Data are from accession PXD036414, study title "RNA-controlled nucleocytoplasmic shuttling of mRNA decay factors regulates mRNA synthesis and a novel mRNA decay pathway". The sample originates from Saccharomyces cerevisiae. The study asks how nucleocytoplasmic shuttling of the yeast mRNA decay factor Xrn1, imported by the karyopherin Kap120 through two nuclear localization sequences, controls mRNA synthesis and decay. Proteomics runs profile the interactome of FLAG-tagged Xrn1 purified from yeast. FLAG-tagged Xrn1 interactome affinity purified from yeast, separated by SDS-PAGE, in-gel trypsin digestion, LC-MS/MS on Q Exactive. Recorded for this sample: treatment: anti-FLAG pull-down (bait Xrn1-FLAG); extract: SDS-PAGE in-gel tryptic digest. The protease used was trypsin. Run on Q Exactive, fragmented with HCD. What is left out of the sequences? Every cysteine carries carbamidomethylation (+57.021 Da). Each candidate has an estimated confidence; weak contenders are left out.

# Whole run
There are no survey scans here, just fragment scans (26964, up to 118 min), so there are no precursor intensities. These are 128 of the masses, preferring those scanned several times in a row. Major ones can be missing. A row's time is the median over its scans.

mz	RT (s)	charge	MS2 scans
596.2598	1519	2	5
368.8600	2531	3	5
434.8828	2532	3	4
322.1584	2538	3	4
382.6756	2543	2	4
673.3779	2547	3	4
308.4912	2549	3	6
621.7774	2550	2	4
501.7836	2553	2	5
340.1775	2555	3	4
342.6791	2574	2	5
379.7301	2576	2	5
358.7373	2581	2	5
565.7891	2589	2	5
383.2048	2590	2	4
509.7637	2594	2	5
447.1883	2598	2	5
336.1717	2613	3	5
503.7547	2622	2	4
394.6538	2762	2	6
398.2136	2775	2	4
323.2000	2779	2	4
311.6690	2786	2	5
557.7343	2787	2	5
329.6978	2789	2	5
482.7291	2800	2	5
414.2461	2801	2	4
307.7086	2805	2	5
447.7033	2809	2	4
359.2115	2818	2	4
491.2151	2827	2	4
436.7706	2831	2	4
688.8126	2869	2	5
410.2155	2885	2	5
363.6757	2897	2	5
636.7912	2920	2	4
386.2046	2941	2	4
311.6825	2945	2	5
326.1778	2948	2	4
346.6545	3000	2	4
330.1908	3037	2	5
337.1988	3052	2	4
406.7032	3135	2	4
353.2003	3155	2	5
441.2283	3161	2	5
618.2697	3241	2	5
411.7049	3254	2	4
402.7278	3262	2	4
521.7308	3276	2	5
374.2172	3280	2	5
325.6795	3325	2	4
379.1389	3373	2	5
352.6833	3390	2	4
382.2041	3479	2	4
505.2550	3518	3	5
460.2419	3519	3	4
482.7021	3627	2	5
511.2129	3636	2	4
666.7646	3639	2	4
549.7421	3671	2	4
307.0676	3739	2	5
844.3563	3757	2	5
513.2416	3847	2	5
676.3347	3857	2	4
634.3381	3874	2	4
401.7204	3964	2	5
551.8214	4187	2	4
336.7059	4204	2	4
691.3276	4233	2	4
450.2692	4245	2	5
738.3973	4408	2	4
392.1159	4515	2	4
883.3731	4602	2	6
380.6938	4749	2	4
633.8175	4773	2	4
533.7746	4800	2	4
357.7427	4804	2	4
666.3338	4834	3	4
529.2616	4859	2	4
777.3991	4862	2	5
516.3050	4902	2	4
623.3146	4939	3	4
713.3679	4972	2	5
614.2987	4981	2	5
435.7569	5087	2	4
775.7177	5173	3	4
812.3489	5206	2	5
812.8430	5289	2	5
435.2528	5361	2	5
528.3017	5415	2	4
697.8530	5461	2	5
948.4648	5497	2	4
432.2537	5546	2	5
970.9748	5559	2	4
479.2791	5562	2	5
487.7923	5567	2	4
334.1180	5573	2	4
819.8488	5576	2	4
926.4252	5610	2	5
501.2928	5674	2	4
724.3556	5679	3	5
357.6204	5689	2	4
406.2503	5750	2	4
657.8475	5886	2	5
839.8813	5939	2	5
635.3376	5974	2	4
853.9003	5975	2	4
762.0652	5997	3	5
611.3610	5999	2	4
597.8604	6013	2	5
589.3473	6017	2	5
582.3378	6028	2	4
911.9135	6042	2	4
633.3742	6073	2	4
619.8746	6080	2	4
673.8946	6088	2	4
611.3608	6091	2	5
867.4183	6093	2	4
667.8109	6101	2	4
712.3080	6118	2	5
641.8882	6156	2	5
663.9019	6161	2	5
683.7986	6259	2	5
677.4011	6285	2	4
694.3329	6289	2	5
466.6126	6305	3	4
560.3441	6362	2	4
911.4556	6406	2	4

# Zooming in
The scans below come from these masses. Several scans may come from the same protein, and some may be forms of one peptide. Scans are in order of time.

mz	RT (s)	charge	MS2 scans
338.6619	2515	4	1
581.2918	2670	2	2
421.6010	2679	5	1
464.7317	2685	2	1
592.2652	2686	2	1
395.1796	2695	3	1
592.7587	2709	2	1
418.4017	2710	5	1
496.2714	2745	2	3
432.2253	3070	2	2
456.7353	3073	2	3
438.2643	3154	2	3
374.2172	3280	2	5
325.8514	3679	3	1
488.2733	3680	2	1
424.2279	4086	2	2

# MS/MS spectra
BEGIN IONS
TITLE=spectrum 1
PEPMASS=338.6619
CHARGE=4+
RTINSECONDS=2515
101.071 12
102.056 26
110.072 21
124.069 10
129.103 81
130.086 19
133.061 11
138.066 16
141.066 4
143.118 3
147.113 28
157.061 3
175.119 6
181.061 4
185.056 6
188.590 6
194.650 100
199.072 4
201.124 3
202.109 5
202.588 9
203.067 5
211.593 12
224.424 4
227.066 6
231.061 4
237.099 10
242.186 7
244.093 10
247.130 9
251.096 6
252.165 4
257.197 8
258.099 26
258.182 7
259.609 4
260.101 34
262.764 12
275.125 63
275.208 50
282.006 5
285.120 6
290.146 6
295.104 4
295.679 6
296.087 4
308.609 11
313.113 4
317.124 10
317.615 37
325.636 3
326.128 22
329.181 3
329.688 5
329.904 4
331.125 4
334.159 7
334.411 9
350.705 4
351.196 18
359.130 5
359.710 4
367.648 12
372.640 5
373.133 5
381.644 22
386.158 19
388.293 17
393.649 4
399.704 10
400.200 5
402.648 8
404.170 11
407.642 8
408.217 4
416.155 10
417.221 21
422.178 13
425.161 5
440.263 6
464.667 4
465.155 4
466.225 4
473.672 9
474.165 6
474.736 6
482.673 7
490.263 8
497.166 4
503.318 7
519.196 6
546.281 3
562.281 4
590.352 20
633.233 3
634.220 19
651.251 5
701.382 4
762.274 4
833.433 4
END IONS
Ions assigned: y(1) +K = 147.113; y(2) +K = 275.208; y(3) +I = 388.293; y(3)++ = 194.650; y(4) +D = 503.318; y(4)++ = 252.165; y(5) +S = 590.352; y(5)++ = 295.679; y(6)++ +Q = 359.710; y(7) +D = 833.433; y(7)++ = 417.221; y(8)++ +N[+0.9840] = 474.736; b(2) +HH = 275.125; b(2)++ = 138.066; b(3) +E = 404.170; b(3)++ = 202.588; b(4) +N[+0.9840] = 519.196; b(4)++ = 260.101; b(5) +D = 634.220; b(5)++ = 317.615; b(6) +Q = 762.274; b(6)++ = 381.644; b(7)++ +S = 425.161; b(8)++ +D = 482.673; y(1)-H2O = 129.103; y(1)-NH3 = 130.086; y(2)-H2O = 257.197; y(2)-NH3 = 258.182; y(6)-NH3 = 701.382; y(6)-H2O++ = 350.705; y(6)-NH3++ = 351.196; y(7)-H2O++ = 408.217; y(8)-NH3++ = 466.225; b(3)-H2O = 386.158; b(4)-H2O++ = 251.096; b(5)-H2O++ = 308.609; b(6)-H2O++ = 372.640; b(6)-NH3++ = 373.133; b(7)-H2O++ = 416.155; b(8)-H2O++ = 473.672; b(8)-NH3++ = 474.165; a(2) = 247.130; parent-H2O++++ = 334.159; int. SD-H2O = 185.056; int. SD = 203.067; int. N[+0.9840]D = 231.061; int. IK = 242.186; int. DQ = 244.093; int. DQS-H2O = 313.113; int. DQS = 331.125; int. HEN[+0.9840]D = 497.166; imm Q = 101.071; imm E = 102.056; imm H = 110.072; parent-H2O++++ 13C = 334.411
Leading candidate: HHEN[+0.9840]DQSDIKK
Confidence: almost certain
From: RNA polymerase-associated protein RTF1 (RTF1, P53064)

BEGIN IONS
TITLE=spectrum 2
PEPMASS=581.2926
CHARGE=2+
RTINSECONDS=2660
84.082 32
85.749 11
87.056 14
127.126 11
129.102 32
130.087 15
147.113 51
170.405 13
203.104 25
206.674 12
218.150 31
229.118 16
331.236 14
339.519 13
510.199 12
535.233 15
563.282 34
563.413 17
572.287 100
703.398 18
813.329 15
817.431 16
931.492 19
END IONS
Ions assigned: y(1) +K = 147.113; y(2) +A = 218.150; y(3) +I = 331.236; y(6) +EKD = 703.398; y(7) +N = 817.431; y(8) +N = 931.492; y(1)-H2O = 129.102; y(1)-NH3 = 130.087; b(7)-H2O = 813.329; a(2) = 203.104; parent-H2O++ = 572.287; int. DI = 229.118; imm K-NH3 = 84.082; imm N = 87.056
Leading candidate: ETNNEKDIAK
Confidence: almost certain
From: RNA polymerase-associated protein RTF1 (RTF1, P53064)

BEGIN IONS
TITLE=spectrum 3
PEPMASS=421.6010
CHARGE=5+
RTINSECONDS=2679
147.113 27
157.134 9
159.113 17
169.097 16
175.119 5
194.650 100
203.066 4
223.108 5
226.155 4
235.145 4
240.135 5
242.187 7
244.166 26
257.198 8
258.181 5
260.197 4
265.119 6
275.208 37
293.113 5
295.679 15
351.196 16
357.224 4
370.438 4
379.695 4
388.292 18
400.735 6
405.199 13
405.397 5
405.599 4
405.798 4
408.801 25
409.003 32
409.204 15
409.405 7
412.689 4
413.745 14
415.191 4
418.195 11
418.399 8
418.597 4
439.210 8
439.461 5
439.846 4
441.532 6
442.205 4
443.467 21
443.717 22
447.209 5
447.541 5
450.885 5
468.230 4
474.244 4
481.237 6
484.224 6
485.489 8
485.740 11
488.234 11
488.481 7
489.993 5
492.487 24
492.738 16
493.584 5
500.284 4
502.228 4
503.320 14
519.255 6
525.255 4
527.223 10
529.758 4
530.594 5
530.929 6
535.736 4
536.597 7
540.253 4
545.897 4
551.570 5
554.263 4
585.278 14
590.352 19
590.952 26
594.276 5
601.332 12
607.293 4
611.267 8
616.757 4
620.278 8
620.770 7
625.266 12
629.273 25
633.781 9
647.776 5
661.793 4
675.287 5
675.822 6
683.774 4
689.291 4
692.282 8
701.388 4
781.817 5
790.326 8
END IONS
Relative to scan 1, the neutral mass is about 752.35 Da heavier. The peaks in common include that scan's y(1), y(2), y(3), y(3)++, y(4), y(5) and y(5)++.
Ions assigned: y(1) +K = 147.113; y(2) +K = 275.208; y(3) +I = 388.292; y(3)++ = 194.650; y(4) +D = 503.320; y(5) +S = 590.352; y(5)++ = 295.679; y(8)++ +NDQ = 474.244; y(10)++ +HE = 607.293; y(10)+++ = 405.199; y(11)++ +H = 675.822; y(11)+++ = 450.885; y(12)+++ +K = 493.584; y(13)+++ +E = 536.597; y(14)+++ +Y = 590.952; y(2)-H2O = 257.198; y(2)-NH3 = 258.181; y(6)-NH3 = 701.388; y(6)-NH3++ = 351.196; y(9)-H2O++ = 529.758; parent-CH4SO^5 = 408.801; parent-NH3^5 = 418.195; parent-CH4SO^5 13C = 409.003; parent-CH4SO^5 13C2 = 409.204; parent-CH4SO^5 13C3 = 409.405; parent-NH3^5 13C = 418.399; parent-NH3^5 13C2 = 418.597
Leading candidate: M[+15.9949]SVYEKHHENDQSDIKK
Confidence: almost certain
From: RNA polymerase-associated protein RTF1 (RTF1, P53064)

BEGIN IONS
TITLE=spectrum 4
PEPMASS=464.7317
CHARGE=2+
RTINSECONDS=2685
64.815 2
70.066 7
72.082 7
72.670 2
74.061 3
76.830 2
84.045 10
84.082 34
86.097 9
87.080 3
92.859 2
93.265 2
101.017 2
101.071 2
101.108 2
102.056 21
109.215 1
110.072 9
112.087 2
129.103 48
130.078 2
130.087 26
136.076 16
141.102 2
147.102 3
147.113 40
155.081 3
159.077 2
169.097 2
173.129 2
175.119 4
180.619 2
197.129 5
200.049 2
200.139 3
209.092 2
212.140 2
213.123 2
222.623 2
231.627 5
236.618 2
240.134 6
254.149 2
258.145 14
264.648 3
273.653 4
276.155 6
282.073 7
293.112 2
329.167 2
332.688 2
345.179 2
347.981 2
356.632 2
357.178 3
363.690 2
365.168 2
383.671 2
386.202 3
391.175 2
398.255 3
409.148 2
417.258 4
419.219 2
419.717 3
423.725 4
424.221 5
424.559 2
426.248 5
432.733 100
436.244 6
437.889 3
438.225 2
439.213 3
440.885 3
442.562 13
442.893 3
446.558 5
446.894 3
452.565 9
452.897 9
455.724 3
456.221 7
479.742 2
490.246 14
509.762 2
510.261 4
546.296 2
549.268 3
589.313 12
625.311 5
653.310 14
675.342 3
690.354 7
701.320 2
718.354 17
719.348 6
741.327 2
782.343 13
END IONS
Ions assigned: y(1) +K = 147.113; y(2) +E = 276.155; y(3) +Y = 439.213; y(5) +SV = 625.311; b(3) +RM[+15.9949]S = 391.175; b(4) +V = 490.246; b(5) +Y = 653.310; b(6) +E = 782.343; y(1)-H2O = 129.103; y(1)-NH3 = 130.087; y(2)-H2O = 258.145; b(4)-H2O++ = 236.618; b(6)-CH4SO = 718.354; parent-CH4SO++ = 432.733; parent-H2O++ = 455.724; parent-NH3++ = 456.221; imm V = 72.082; imm E-H2O = 84.045; imm K-NH3 = 84.082; imm K = 101.108; imm E = 102.056; imm R-NH3 = 112.087; imm Y = 136.076
Leading candidate: RM[+15.9949]SVYEK
Confidence: almost certain
From: RNA polymerase-associated protein RTF1 (RTF1, P53064)

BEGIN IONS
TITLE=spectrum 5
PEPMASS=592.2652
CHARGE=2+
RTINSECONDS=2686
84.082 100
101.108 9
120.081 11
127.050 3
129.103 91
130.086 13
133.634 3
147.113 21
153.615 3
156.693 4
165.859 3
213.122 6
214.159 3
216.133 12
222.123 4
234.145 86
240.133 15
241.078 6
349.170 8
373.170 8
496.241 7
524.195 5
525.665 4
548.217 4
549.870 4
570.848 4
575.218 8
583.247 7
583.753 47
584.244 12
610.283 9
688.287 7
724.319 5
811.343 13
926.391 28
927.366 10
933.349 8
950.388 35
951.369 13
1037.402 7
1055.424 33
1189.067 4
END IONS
Ions assigned: y(1) +K = 147.113; y(2) +S = 234.145; y(3) +D = 349.170; y(4) +F = 496.241; y(5) +N = 610.283; y(6) +N = 724.319; y(7) +S = 811.343; y(8) +D = 926.391; y(9) +E = 1055.424; b(3) +KED = 373.170; b(6) +SNN = 688.287; b(8) +FD = 950.388; b(9) +S = 1037.402; y(1)-H2O = 129.103; y(1)-NH3 = 130.086; y(2)-H2O = 216.133; b(2)-H2O = 240.133; b(8)-NH3 = 933.349; a(1) = 101.108; parent-NH3++ = 583.753; imm K-NH3 = 84.082; imm F = 120.081
Leading candidate: KEDSNNFDSK
Confidence: almost certain
From: RNA polymerase-associated protein RTF1 (RTF1, P53064)

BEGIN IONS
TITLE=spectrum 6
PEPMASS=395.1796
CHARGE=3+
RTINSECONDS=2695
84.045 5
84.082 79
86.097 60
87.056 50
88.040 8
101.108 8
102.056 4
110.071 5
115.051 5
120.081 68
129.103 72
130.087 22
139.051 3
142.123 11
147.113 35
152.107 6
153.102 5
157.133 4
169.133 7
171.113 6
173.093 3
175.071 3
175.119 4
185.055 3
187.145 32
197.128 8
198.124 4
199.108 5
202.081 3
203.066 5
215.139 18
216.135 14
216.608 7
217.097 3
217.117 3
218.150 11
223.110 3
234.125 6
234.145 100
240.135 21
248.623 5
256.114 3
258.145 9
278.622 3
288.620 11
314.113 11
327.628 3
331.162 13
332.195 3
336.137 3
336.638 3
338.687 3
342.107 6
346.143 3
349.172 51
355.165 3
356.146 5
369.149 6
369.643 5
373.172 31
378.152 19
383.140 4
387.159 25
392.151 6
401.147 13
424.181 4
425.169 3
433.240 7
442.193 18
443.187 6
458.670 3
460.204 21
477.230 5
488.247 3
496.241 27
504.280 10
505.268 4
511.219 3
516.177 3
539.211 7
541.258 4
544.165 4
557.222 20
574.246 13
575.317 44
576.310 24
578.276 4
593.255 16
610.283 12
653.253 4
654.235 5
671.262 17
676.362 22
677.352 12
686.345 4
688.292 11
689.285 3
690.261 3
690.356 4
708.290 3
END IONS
Same neutral mass as scan 5, in a different charge state and at about the same time. Shared peaks include scan 5's b(3), b(6), y(1), y(2), y(3), y(4) and y(5).
Ions assigned: y(1) +K = 147.113; y(2) +S = 234.145; y(3) +D = 349.172; y(4) +F = 496.241; y(4)++ = 248.623; y(5) +N = 610.283; b(2) +KE = 258.145; b(3) +D = 373.172; b(4) +S = 460.204; b(5) +N = 574.246; b(6) +N = 688.292; y(1)-H2O = 129.103; y(1)-NH3 = 130.087; y(2)-H2O = 216.135; y(2)-NH3 = 217.117; y(3)-H2O = 331.162; y(5)-NH3 = 593.255; b(2)-H2O = 240.135; b(3)-H2O = 355.165; b(3)-NH3 = 356.146; b(4)-H2O = 442.193; b(5)-NH3 = 557.222; b(5)-H2O++ = 278.622; b(6)-NH3 = 671.262; b(6)-NH3++ = 336.137; a(1) = 101.108; int. DS-CO = 175.071; int. DS-H2O = 185.055; int. SN = 202.081; int. DS = 203.066; imm E-H2O = 84.045; imm K-NH3 = 84.082; imm N = 87.056; imm D = 88.040; imm E = 102.056; imm F = 120.081
Leading candidate: KEDSNNFDSK
Confidence: almost certain
From: RNA polymerase-associated protein RTF1 (RTF1, P53064)
Likely co-fragmented peptide: LTAATNAK [z=2] - b(2) = 215.139; y(2) = 218.150; y(3) = 332.195; y(4) = 433.240; y(5) = 504.280; y(6) = 575.317; y(7) = 676.362

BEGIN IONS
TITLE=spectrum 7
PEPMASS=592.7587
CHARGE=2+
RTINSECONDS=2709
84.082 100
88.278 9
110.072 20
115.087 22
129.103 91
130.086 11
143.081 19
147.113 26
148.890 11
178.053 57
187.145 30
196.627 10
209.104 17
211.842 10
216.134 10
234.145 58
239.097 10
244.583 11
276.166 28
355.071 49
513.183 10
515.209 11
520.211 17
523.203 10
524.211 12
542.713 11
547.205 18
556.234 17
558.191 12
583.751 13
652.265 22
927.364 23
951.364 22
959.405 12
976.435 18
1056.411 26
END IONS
Ions assigned: y(1) +K = 147.113; y(2) +S = 234.145; y(8) = 927.364; y(9) +E = 1056.411; b(8) = 951.364; y(1)-H2O = 129.103; y(1)-NH3 = 130.086; y(2)-H2O = 216.134; parent-H2O++ = 583.751; imm K-NH3 = 84.082
Leading candidate: KEDSN[+0.9840]NFDSK
Confidence: about even
Alternative assignments: KEDSNN[+0.9840]FDSK - less likely
These differ only in where the modification sits.
From: RNA polymerase-associated protein RTF1 (RTF1, P53064)

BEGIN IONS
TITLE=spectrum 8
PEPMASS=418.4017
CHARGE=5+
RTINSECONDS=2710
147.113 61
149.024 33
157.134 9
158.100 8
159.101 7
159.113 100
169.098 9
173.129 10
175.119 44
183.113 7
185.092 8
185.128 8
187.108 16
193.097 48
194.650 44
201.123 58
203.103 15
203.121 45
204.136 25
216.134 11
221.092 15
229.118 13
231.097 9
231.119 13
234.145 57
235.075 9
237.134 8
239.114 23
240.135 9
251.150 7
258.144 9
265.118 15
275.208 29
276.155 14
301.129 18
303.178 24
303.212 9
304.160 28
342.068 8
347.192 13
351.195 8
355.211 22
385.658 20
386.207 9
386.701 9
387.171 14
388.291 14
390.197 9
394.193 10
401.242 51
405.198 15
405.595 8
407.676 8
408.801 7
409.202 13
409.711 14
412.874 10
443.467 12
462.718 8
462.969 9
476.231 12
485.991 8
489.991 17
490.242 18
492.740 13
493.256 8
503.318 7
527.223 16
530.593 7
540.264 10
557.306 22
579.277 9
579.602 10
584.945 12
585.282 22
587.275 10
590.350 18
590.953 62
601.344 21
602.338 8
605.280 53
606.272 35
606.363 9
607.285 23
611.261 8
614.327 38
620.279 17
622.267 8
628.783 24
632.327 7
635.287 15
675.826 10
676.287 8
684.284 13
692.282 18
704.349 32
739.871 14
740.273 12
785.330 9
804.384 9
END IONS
Compared with scan 3, the neutral mass is about 16.00 Da lighter. Shared peaks include scan 3's y(3), y(3)++, y(4), y(5), y(10)++, y(10)+++, y(11)++ and y(14)+++.
Ions assigned: y(1) +K = 147.113; y(2) +K = 275.208; y(3) +I = 388.291; y(3)++ = 194.650; y(4) +D = 503.318; y(5) +S = 590.350; y(10)++ = 607.285; y(10)+++ = 405.198; y(11)++ +H = 675.826; y(12)++ +K = 739.871; y(13)++ +E = 804.384; y(14)+++ +Y = 590.953; y(6)-NH3++ = 351.195
Leading candidate: MSVYEKHHENDQSDIKK
Confidence: almost certain
From: RNA polymerase-associated protein RTF1 (RTF1, P53064)

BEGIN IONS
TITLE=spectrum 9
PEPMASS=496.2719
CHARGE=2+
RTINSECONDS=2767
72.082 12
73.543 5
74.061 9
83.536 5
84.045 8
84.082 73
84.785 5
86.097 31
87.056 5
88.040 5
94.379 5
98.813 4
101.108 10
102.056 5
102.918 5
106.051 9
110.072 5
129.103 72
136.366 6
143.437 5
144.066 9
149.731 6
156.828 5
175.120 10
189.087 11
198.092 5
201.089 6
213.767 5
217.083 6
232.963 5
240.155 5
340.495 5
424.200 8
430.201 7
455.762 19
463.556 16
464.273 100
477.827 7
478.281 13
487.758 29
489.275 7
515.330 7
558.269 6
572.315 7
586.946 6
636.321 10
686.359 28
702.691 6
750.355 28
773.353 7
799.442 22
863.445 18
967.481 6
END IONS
Ions assigned: y(1) +R = 175.120; y(4) +SNI = 489.275; y(5) +M[+15.9949] = 636.321; y(6) +N = 750.355; y(7) +L = 863.445; y(5)-CH4SO = 572.315; y(6)-CH4SO = 686.359; y(7)-CH4SO = 799.442; a(1) = 101.108; parent-CH4SO++ = 464.273; parent-NH3++ = 487.758; imm K-NH3 = 84.082; imm L/I = 86.097; imm N = 87.056
Leading candidate: KLNM[+15.9949]SNIR
Confidence: almost certain
From: RNA polymerase-associated protein RTF1 (RTF1, P53064)

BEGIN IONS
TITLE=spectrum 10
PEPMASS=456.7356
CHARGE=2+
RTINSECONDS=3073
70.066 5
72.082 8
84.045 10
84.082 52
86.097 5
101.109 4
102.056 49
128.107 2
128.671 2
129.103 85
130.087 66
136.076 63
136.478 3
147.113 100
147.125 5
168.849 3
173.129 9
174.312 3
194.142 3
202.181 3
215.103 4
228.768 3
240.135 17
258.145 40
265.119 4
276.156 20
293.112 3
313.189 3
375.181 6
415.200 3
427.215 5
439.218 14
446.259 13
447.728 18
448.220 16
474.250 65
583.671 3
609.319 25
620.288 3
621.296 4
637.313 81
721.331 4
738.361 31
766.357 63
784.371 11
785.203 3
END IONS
Compared with scan 4, this peptide measures about 15.99 Da lighter. The peaks in common include scan 4's y(1), y(2) and y(3). Moved by the same mass: that scan's b(3) to 375.181, b(4) to 474.250, b(5) to 637.313, b(6) to 766.357.
Ions assigned: y(1) +K = 147.113; y(2) +E = 276.156; y(3) +Y = 439.218; b(3) +RMS = 375.181; b(4) +V = 474.250; b(5) +Y = 637.313; b(6) +E = 766.357; y(1)-H2O = 129.103; y(1)-NH3 = 130.087; y(2)-H2O = 258.145; b(5)-NH3 = 620.288; a(5) = 609.319; a(6) = 738.361; parent-H2O++ = 447.728; parent-NH3++ = 448.220; int. YE-CO = 265.119; int. YE = 293.112; imm V = 72.082; imm E-H2O = 84.045; imm K-NH3 = 84.082; imm K = 101.109; imm E = 102.056; imm Y = 136.076
Leading candidate: RMSVYEK
Confidence: highly likely
From: RNA polymerase-associated protein RTF1 (RTF1, P53064)

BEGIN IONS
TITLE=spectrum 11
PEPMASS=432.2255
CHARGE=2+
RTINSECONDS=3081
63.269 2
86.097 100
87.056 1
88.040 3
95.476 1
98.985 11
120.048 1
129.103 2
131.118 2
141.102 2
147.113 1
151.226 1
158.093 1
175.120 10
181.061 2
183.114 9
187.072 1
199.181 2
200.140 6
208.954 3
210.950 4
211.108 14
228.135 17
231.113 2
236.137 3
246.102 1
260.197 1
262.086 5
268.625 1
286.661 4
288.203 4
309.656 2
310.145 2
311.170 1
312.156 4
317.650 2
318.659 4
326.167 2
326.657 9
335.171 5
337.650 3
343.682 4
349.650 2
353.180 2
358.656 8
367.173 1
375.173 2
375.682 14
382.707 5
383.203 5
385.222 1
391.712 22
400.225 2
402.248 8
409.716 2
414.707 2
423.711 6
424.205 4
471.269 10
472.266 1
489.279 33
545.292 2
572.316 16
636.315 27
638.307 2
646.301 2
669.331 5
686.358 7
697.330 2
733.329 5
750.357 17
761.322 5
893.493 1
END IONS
Compared with scan 9, the neutral mass is about 128.09 Da lighter. The peaks in common include that scan's y(1), y(4), y(5) and y(6).
Ions assigned: y(1) +R = 175.120; y(2) +I = 288.203; y(3) +N = 402.248; y(4) +S = 489.279; y(5) +M[+15.9949] = 636.315; y(5)++ = 318.659; y(6) +N = 750.357; y(6)++ = 375.682; b(2) +LN = 228.135; b(3) +M[+15.9949] = 375.173; y(1)-NH3 = 158.093; y(3)-NH3 = 385.222; y(4)-H2O = 471.269; y(4)-H2O++ = 236.137; y(5)-CH4SO = 572.316; y(5)-CH4SO++ = 286.661; y(5)-H2O++ = 309.656; y(5)-NH3++ = 310.145; y(6)-CH4SO = 686.358; y(6)-NH3 = 733.329; y(6)-CH4SO++ = 343.682; y(6)-NH3++ = 367.173; b(2)-NH3 = 211.108; b(3)-CH4SO = 311.170; a(2) = 200.140; parent-CH4SO++ = 400.225; parent-NH3++ = 423.711; int. NM[+15.9949] = 262.086; imm L/I = 86.097; imm N = 87.056
Leading candidate: LNM[+15.9949]SNIR
Confidence: almost certain
From: RNA polymerase-associated protein RTF1 (RTF1, P53064)

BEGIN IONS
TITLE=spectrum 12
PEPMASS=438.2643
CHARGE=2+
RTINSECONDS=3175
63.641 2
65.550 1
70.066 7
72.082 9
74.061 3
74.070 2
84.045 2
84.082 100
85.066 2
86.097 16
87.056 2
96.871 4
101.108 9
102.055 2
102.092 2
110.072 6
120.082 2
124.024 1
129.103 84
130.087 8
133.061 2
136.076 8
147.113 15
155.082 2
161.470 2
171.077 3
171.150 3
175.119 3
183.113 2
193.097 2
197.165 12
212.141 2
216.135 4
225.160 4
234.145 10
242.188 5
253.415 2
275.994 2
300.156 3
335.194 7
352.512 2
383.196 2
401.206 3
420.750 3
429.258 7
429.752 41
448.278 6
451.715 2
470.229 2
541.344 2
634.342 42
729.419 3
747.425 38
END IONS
Ions assigned: y(1) +K = 147.113; y(2) +S = 234.145; y(3) +T = 335.194; y(4) +L = 448.278; y(6) +GE = 634.342; y(7) +L = 747.425; b(2) +KL = 242.188; b(5) +GEL = 541.344; b(7) +TS = 729.419; y(1)-H2O = 129.103; y(1)-NH3 = 130.087; y(2)-H2O = 216.135; b(2)-NH3 = 225.160; a(1) = 101.108; parent-H2O++ = 429.258; parent-NH3++ = 429.752; int. LGE = 300.156; int. GELT = 401.206; imm T = 74.061; imm E-H2O = 84.045; imm K-NH3 = 84.082; imm L/I = 86.097; imm E = 102.055
Leading candidate: KLGELTSK
Confidence: almost certain
From: RNA polymerase-associated protein RTF1 (RTF1, P53064)

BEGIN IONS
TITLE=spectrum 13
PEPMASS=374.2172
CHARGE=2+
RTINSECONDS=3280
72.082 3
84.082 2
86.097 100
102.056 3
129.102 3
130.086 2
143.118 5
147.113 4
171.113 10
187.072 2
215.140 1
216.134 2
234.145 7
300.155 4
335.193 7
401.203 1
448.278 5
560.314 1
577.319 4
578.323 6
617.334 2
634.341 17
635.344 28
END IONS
Against scan 12, the neutral mass is about 128.09 Da lighter. The peaks in common include that scan's y(1), y(2), y(3), y(4) and y(6).
Ions assigned: y(1) +K = 147.113; y(2) +S = 234.145; y(3) +T = 335.193; y(4) +L = 448.278; y(5) +E = 577.319; y(6) +G = 634.341; b(2) +LG = 171.113; b(3) +E = 300.155; y(1)-H2O = 129.102; y(1)-NH3 = 130.086; y(2)-H2O = 216.134; a(2) = 143.118; int. GE = 187.072; int. LT = 215.140; int. GELT = 401.203; imm K-NH3 = 84.082; imm L/I = 86.097; imm E = 102.056
Leading candidate: LGELTSK
Confidence: almost certain
From: RNA polymerase-associated protein RTF1 (RTF1, P53064)

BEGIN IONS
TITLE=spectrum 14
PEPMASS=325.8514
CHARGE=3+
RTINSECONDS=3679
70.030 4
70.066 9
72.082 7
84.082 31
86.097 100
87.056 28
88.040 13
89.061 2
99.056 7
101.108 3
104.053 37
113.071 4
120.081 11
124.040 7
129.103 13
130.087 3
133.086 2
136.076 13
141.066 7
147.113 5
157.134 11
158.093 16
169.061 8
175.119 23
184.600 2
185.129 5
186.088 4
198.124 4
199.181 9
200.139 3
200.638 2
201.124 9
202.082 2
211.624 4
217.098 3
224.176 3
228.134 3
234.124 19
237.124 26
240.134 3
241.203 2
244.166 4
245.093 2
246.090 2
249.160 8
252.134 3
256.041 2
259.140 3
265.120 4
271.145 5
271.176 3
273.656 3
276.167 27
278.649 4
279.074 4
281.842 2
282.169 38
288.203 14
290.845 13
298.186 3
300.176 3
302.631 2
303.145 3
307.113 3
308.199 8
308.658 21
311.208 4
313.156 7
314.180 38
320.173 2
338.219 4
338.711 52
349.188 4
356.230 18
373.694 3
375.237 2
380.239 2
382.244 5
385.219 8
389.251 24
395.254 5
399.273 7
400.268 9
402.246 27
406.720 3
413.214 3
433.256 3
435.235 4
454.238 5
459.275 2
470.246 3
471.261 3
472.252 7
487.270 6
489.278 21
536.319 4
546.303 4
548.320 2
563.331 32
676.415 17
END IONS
Compared with scan 11, the neutral mass is about 112.10 Da heavier. Shared peaks include scan 11's y(1), y(2), y(3) and y(4). Moved by the same mass: scan 11's b(3) to 487.270 (b(4) here).
Ions assigned: y(1) +R = 175.119; y(2) +I = 288.203; y(3) +N = 402.246; y(4) +S = 489.278; b(3) +KLN = 356.230; b(4) +M = 487.270; y(1)-NH3 = 158.093; y(2)-NH3 = 271.176; y(3)-NH3 = 385.219; y(4)-NH3 = 472.252; b(2)-H2O = 224.176; b(3)-H2O = 338.219; b(4)-NH3 = 470.246; b(5)-H2O++ = 278.649; a(1) = 101.108; a(4) = 459.275; parent-NH3+++ = 320.173; imm K-NH3 = 84.082; imm L/I = 86.097; imm N = 87.056; imm M = 104.053
Leading candidate: KLNMSNIR
Confidence: almost certain
From: RNA polymerase-associated protein RTF1 (RTF1, P53064)

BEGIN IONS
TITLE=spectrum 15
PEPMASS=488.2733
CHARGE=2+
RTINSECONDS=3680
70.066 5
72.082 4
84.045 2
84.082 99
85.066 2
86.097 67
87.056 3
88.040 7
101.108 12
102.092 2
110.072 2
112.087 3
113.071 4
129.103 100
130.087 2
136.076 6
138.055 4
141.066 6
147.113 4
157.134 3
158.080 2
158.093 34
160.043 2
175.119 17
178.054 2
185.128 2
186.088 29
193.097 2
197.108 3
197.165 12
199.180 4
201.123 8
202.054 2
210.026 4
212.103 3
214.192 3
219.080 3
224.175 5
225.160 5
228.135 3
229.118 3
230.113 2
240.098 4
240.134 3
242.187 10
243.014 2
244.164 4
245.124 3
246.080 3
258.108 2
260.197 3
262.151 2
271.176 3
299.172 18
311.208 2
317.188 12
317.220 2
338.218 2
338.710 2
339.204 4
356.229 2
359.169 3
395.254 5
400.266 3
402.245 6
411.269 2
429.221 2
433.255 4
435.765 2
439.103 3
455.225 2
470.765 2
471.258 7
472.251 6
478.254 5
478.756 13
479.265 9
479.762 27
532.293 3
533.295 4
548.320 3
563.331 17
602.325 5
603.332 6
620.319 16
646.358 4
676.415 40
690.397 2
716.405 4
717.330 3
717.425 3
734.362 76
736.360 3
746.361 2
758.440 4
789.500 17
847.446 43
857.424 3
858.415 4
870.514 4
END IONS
Same neutral mass as scan 14, at another charge and at about the same time. The peaks in common include that scan's b(3), y(1) and y(3).
Ions assigned: y(1) +R = 175.119; y(3) +NI = 402.245; y(5) +MS = 620.319; y(6) +N = 734.362; y(7) +L = 847.446; b(2) +KL = 242.187; b(3) +N = 356.229; y(1)-NH3 = 158.093; y(2)-NH3 = 271.176; y(4)-NH3 = 472.251; y(6)-NH3 = 717.330; y(6)-NH3++ = 359.169; b(2)-H2O = 224.175; b(2)-NH3 = 225.160; b(3)-H2O = 338.218; b(3)-NH3 = 339.204; a(1) = 101.108; a(2) = 214.192; parent-H2O++ = 479.265; parent-NH3++ = 479.762; imm K-NH3 = 84.082; imm L/I = 86.097; imm N = 87.056; imm R-NH3 = 112.087
Leading candidate: KLNMSNIR
Confidence: almost certain
From: RNA polymerase-associated protein RTF1 (RTF1, P53064)

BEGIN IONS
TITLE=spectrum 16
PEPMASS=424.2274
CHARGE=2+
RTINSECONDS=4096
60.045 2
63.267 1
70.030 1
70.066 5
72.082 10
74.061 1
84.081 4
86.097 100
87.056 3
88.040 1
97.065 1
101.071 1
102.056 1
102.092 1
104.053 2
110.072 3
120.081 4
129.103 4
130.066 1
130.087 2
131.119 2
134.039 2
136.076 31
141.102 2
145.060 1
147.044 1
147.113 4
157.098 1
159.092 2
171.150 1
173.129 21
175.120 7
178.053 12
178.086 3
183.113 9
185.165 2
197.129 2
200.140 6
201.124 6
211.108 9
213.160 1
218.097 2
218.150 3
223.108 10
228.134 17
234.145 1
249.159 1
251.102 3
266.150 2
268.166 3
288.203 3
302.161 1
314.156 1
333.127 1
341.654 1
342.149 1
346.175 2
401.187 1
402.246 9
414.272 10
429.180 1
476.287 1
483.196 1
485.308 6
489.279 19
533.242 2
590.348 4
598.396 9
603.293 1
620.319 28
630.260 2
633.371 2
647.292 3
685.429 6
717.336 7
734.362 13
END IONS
Relative to scan 11, this peptide measures about 16.00 Da lighter. The peaks in common include scan 11's b(2), y(1), y(2), y(3) and y(4). Shifted by that mass: scan 11's y(5) to 620.319, y(6) to 734.362.
Ions assigned: y(1) +R = 175.120; y(2) +I = 288.203; y(3) +N = 402.246; y(4) +S = 489.279; y(5) +M = 620.319; y(6) +N = 734.362; b(2) +LN = 228.134; y(5)-NH3 = 603.293; y(6)-NH3 = 717.336; b(2)-NH3 = 211.108; b(3)-NH3 = 342.149; b(4)-NH3 = 429.180; a(2) = 200.140; imm S = 60.045; imm L/I = 86.097; imm N = 87.056; imm M = 104.053
Leading candidate: LNMSNIR
Confidence: almost certain
From: RNA polymerase-associated protein RTF1 (RTF1, P53064)

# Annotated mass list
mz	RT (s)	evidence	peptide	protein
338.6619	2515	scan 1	HHEN[+0.9840]DQSDIKK	RTF1
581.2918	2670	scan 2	ETNNEKDIAK	RTF1
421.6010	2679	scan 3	M[+15.9949]SVYEKHHENDQSDIKK	RTF1
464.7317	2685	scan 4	RM[+15.9949]SVYEK	RTF1
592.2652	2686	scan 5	KEDSNNFDSK	RTF1
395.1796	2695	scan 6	KEDSNNFDSK	RTF1
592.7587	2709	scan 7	KEDSN[+0.9840]NFDSK (site uncertain)	RTF1
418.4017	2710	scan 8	MSVYEKHHENDQSDIKK	RTF1
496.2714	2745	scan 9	KLNM[+15.9949]SNIR	RTF1
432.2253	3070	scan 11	LNM[+15.9949]SNIR	RTF1
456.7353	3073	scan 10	RMSVYEK	RTF1
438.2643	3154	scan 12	KLGELTSK	RTF1
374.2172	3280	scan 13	LGELTSK	RTF1
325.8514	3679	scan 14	KLNMSNIR	RTF1
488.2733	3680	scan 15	KLNMSNIR	RTF1
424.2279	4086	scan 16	LNMSNIR	RTF1

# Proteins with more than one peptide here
- Scans 1, 2, 3, 4, 5, 6, 7, 8, 9, 10, 11, 12, 13, 14, 15 and 16: 9 peptides of RNA polymerase-associated protein RTF1 (RTF1, P53064). These scans cover residues 413-422, 433-457, 460-467 and 474-483 of its 558 residues.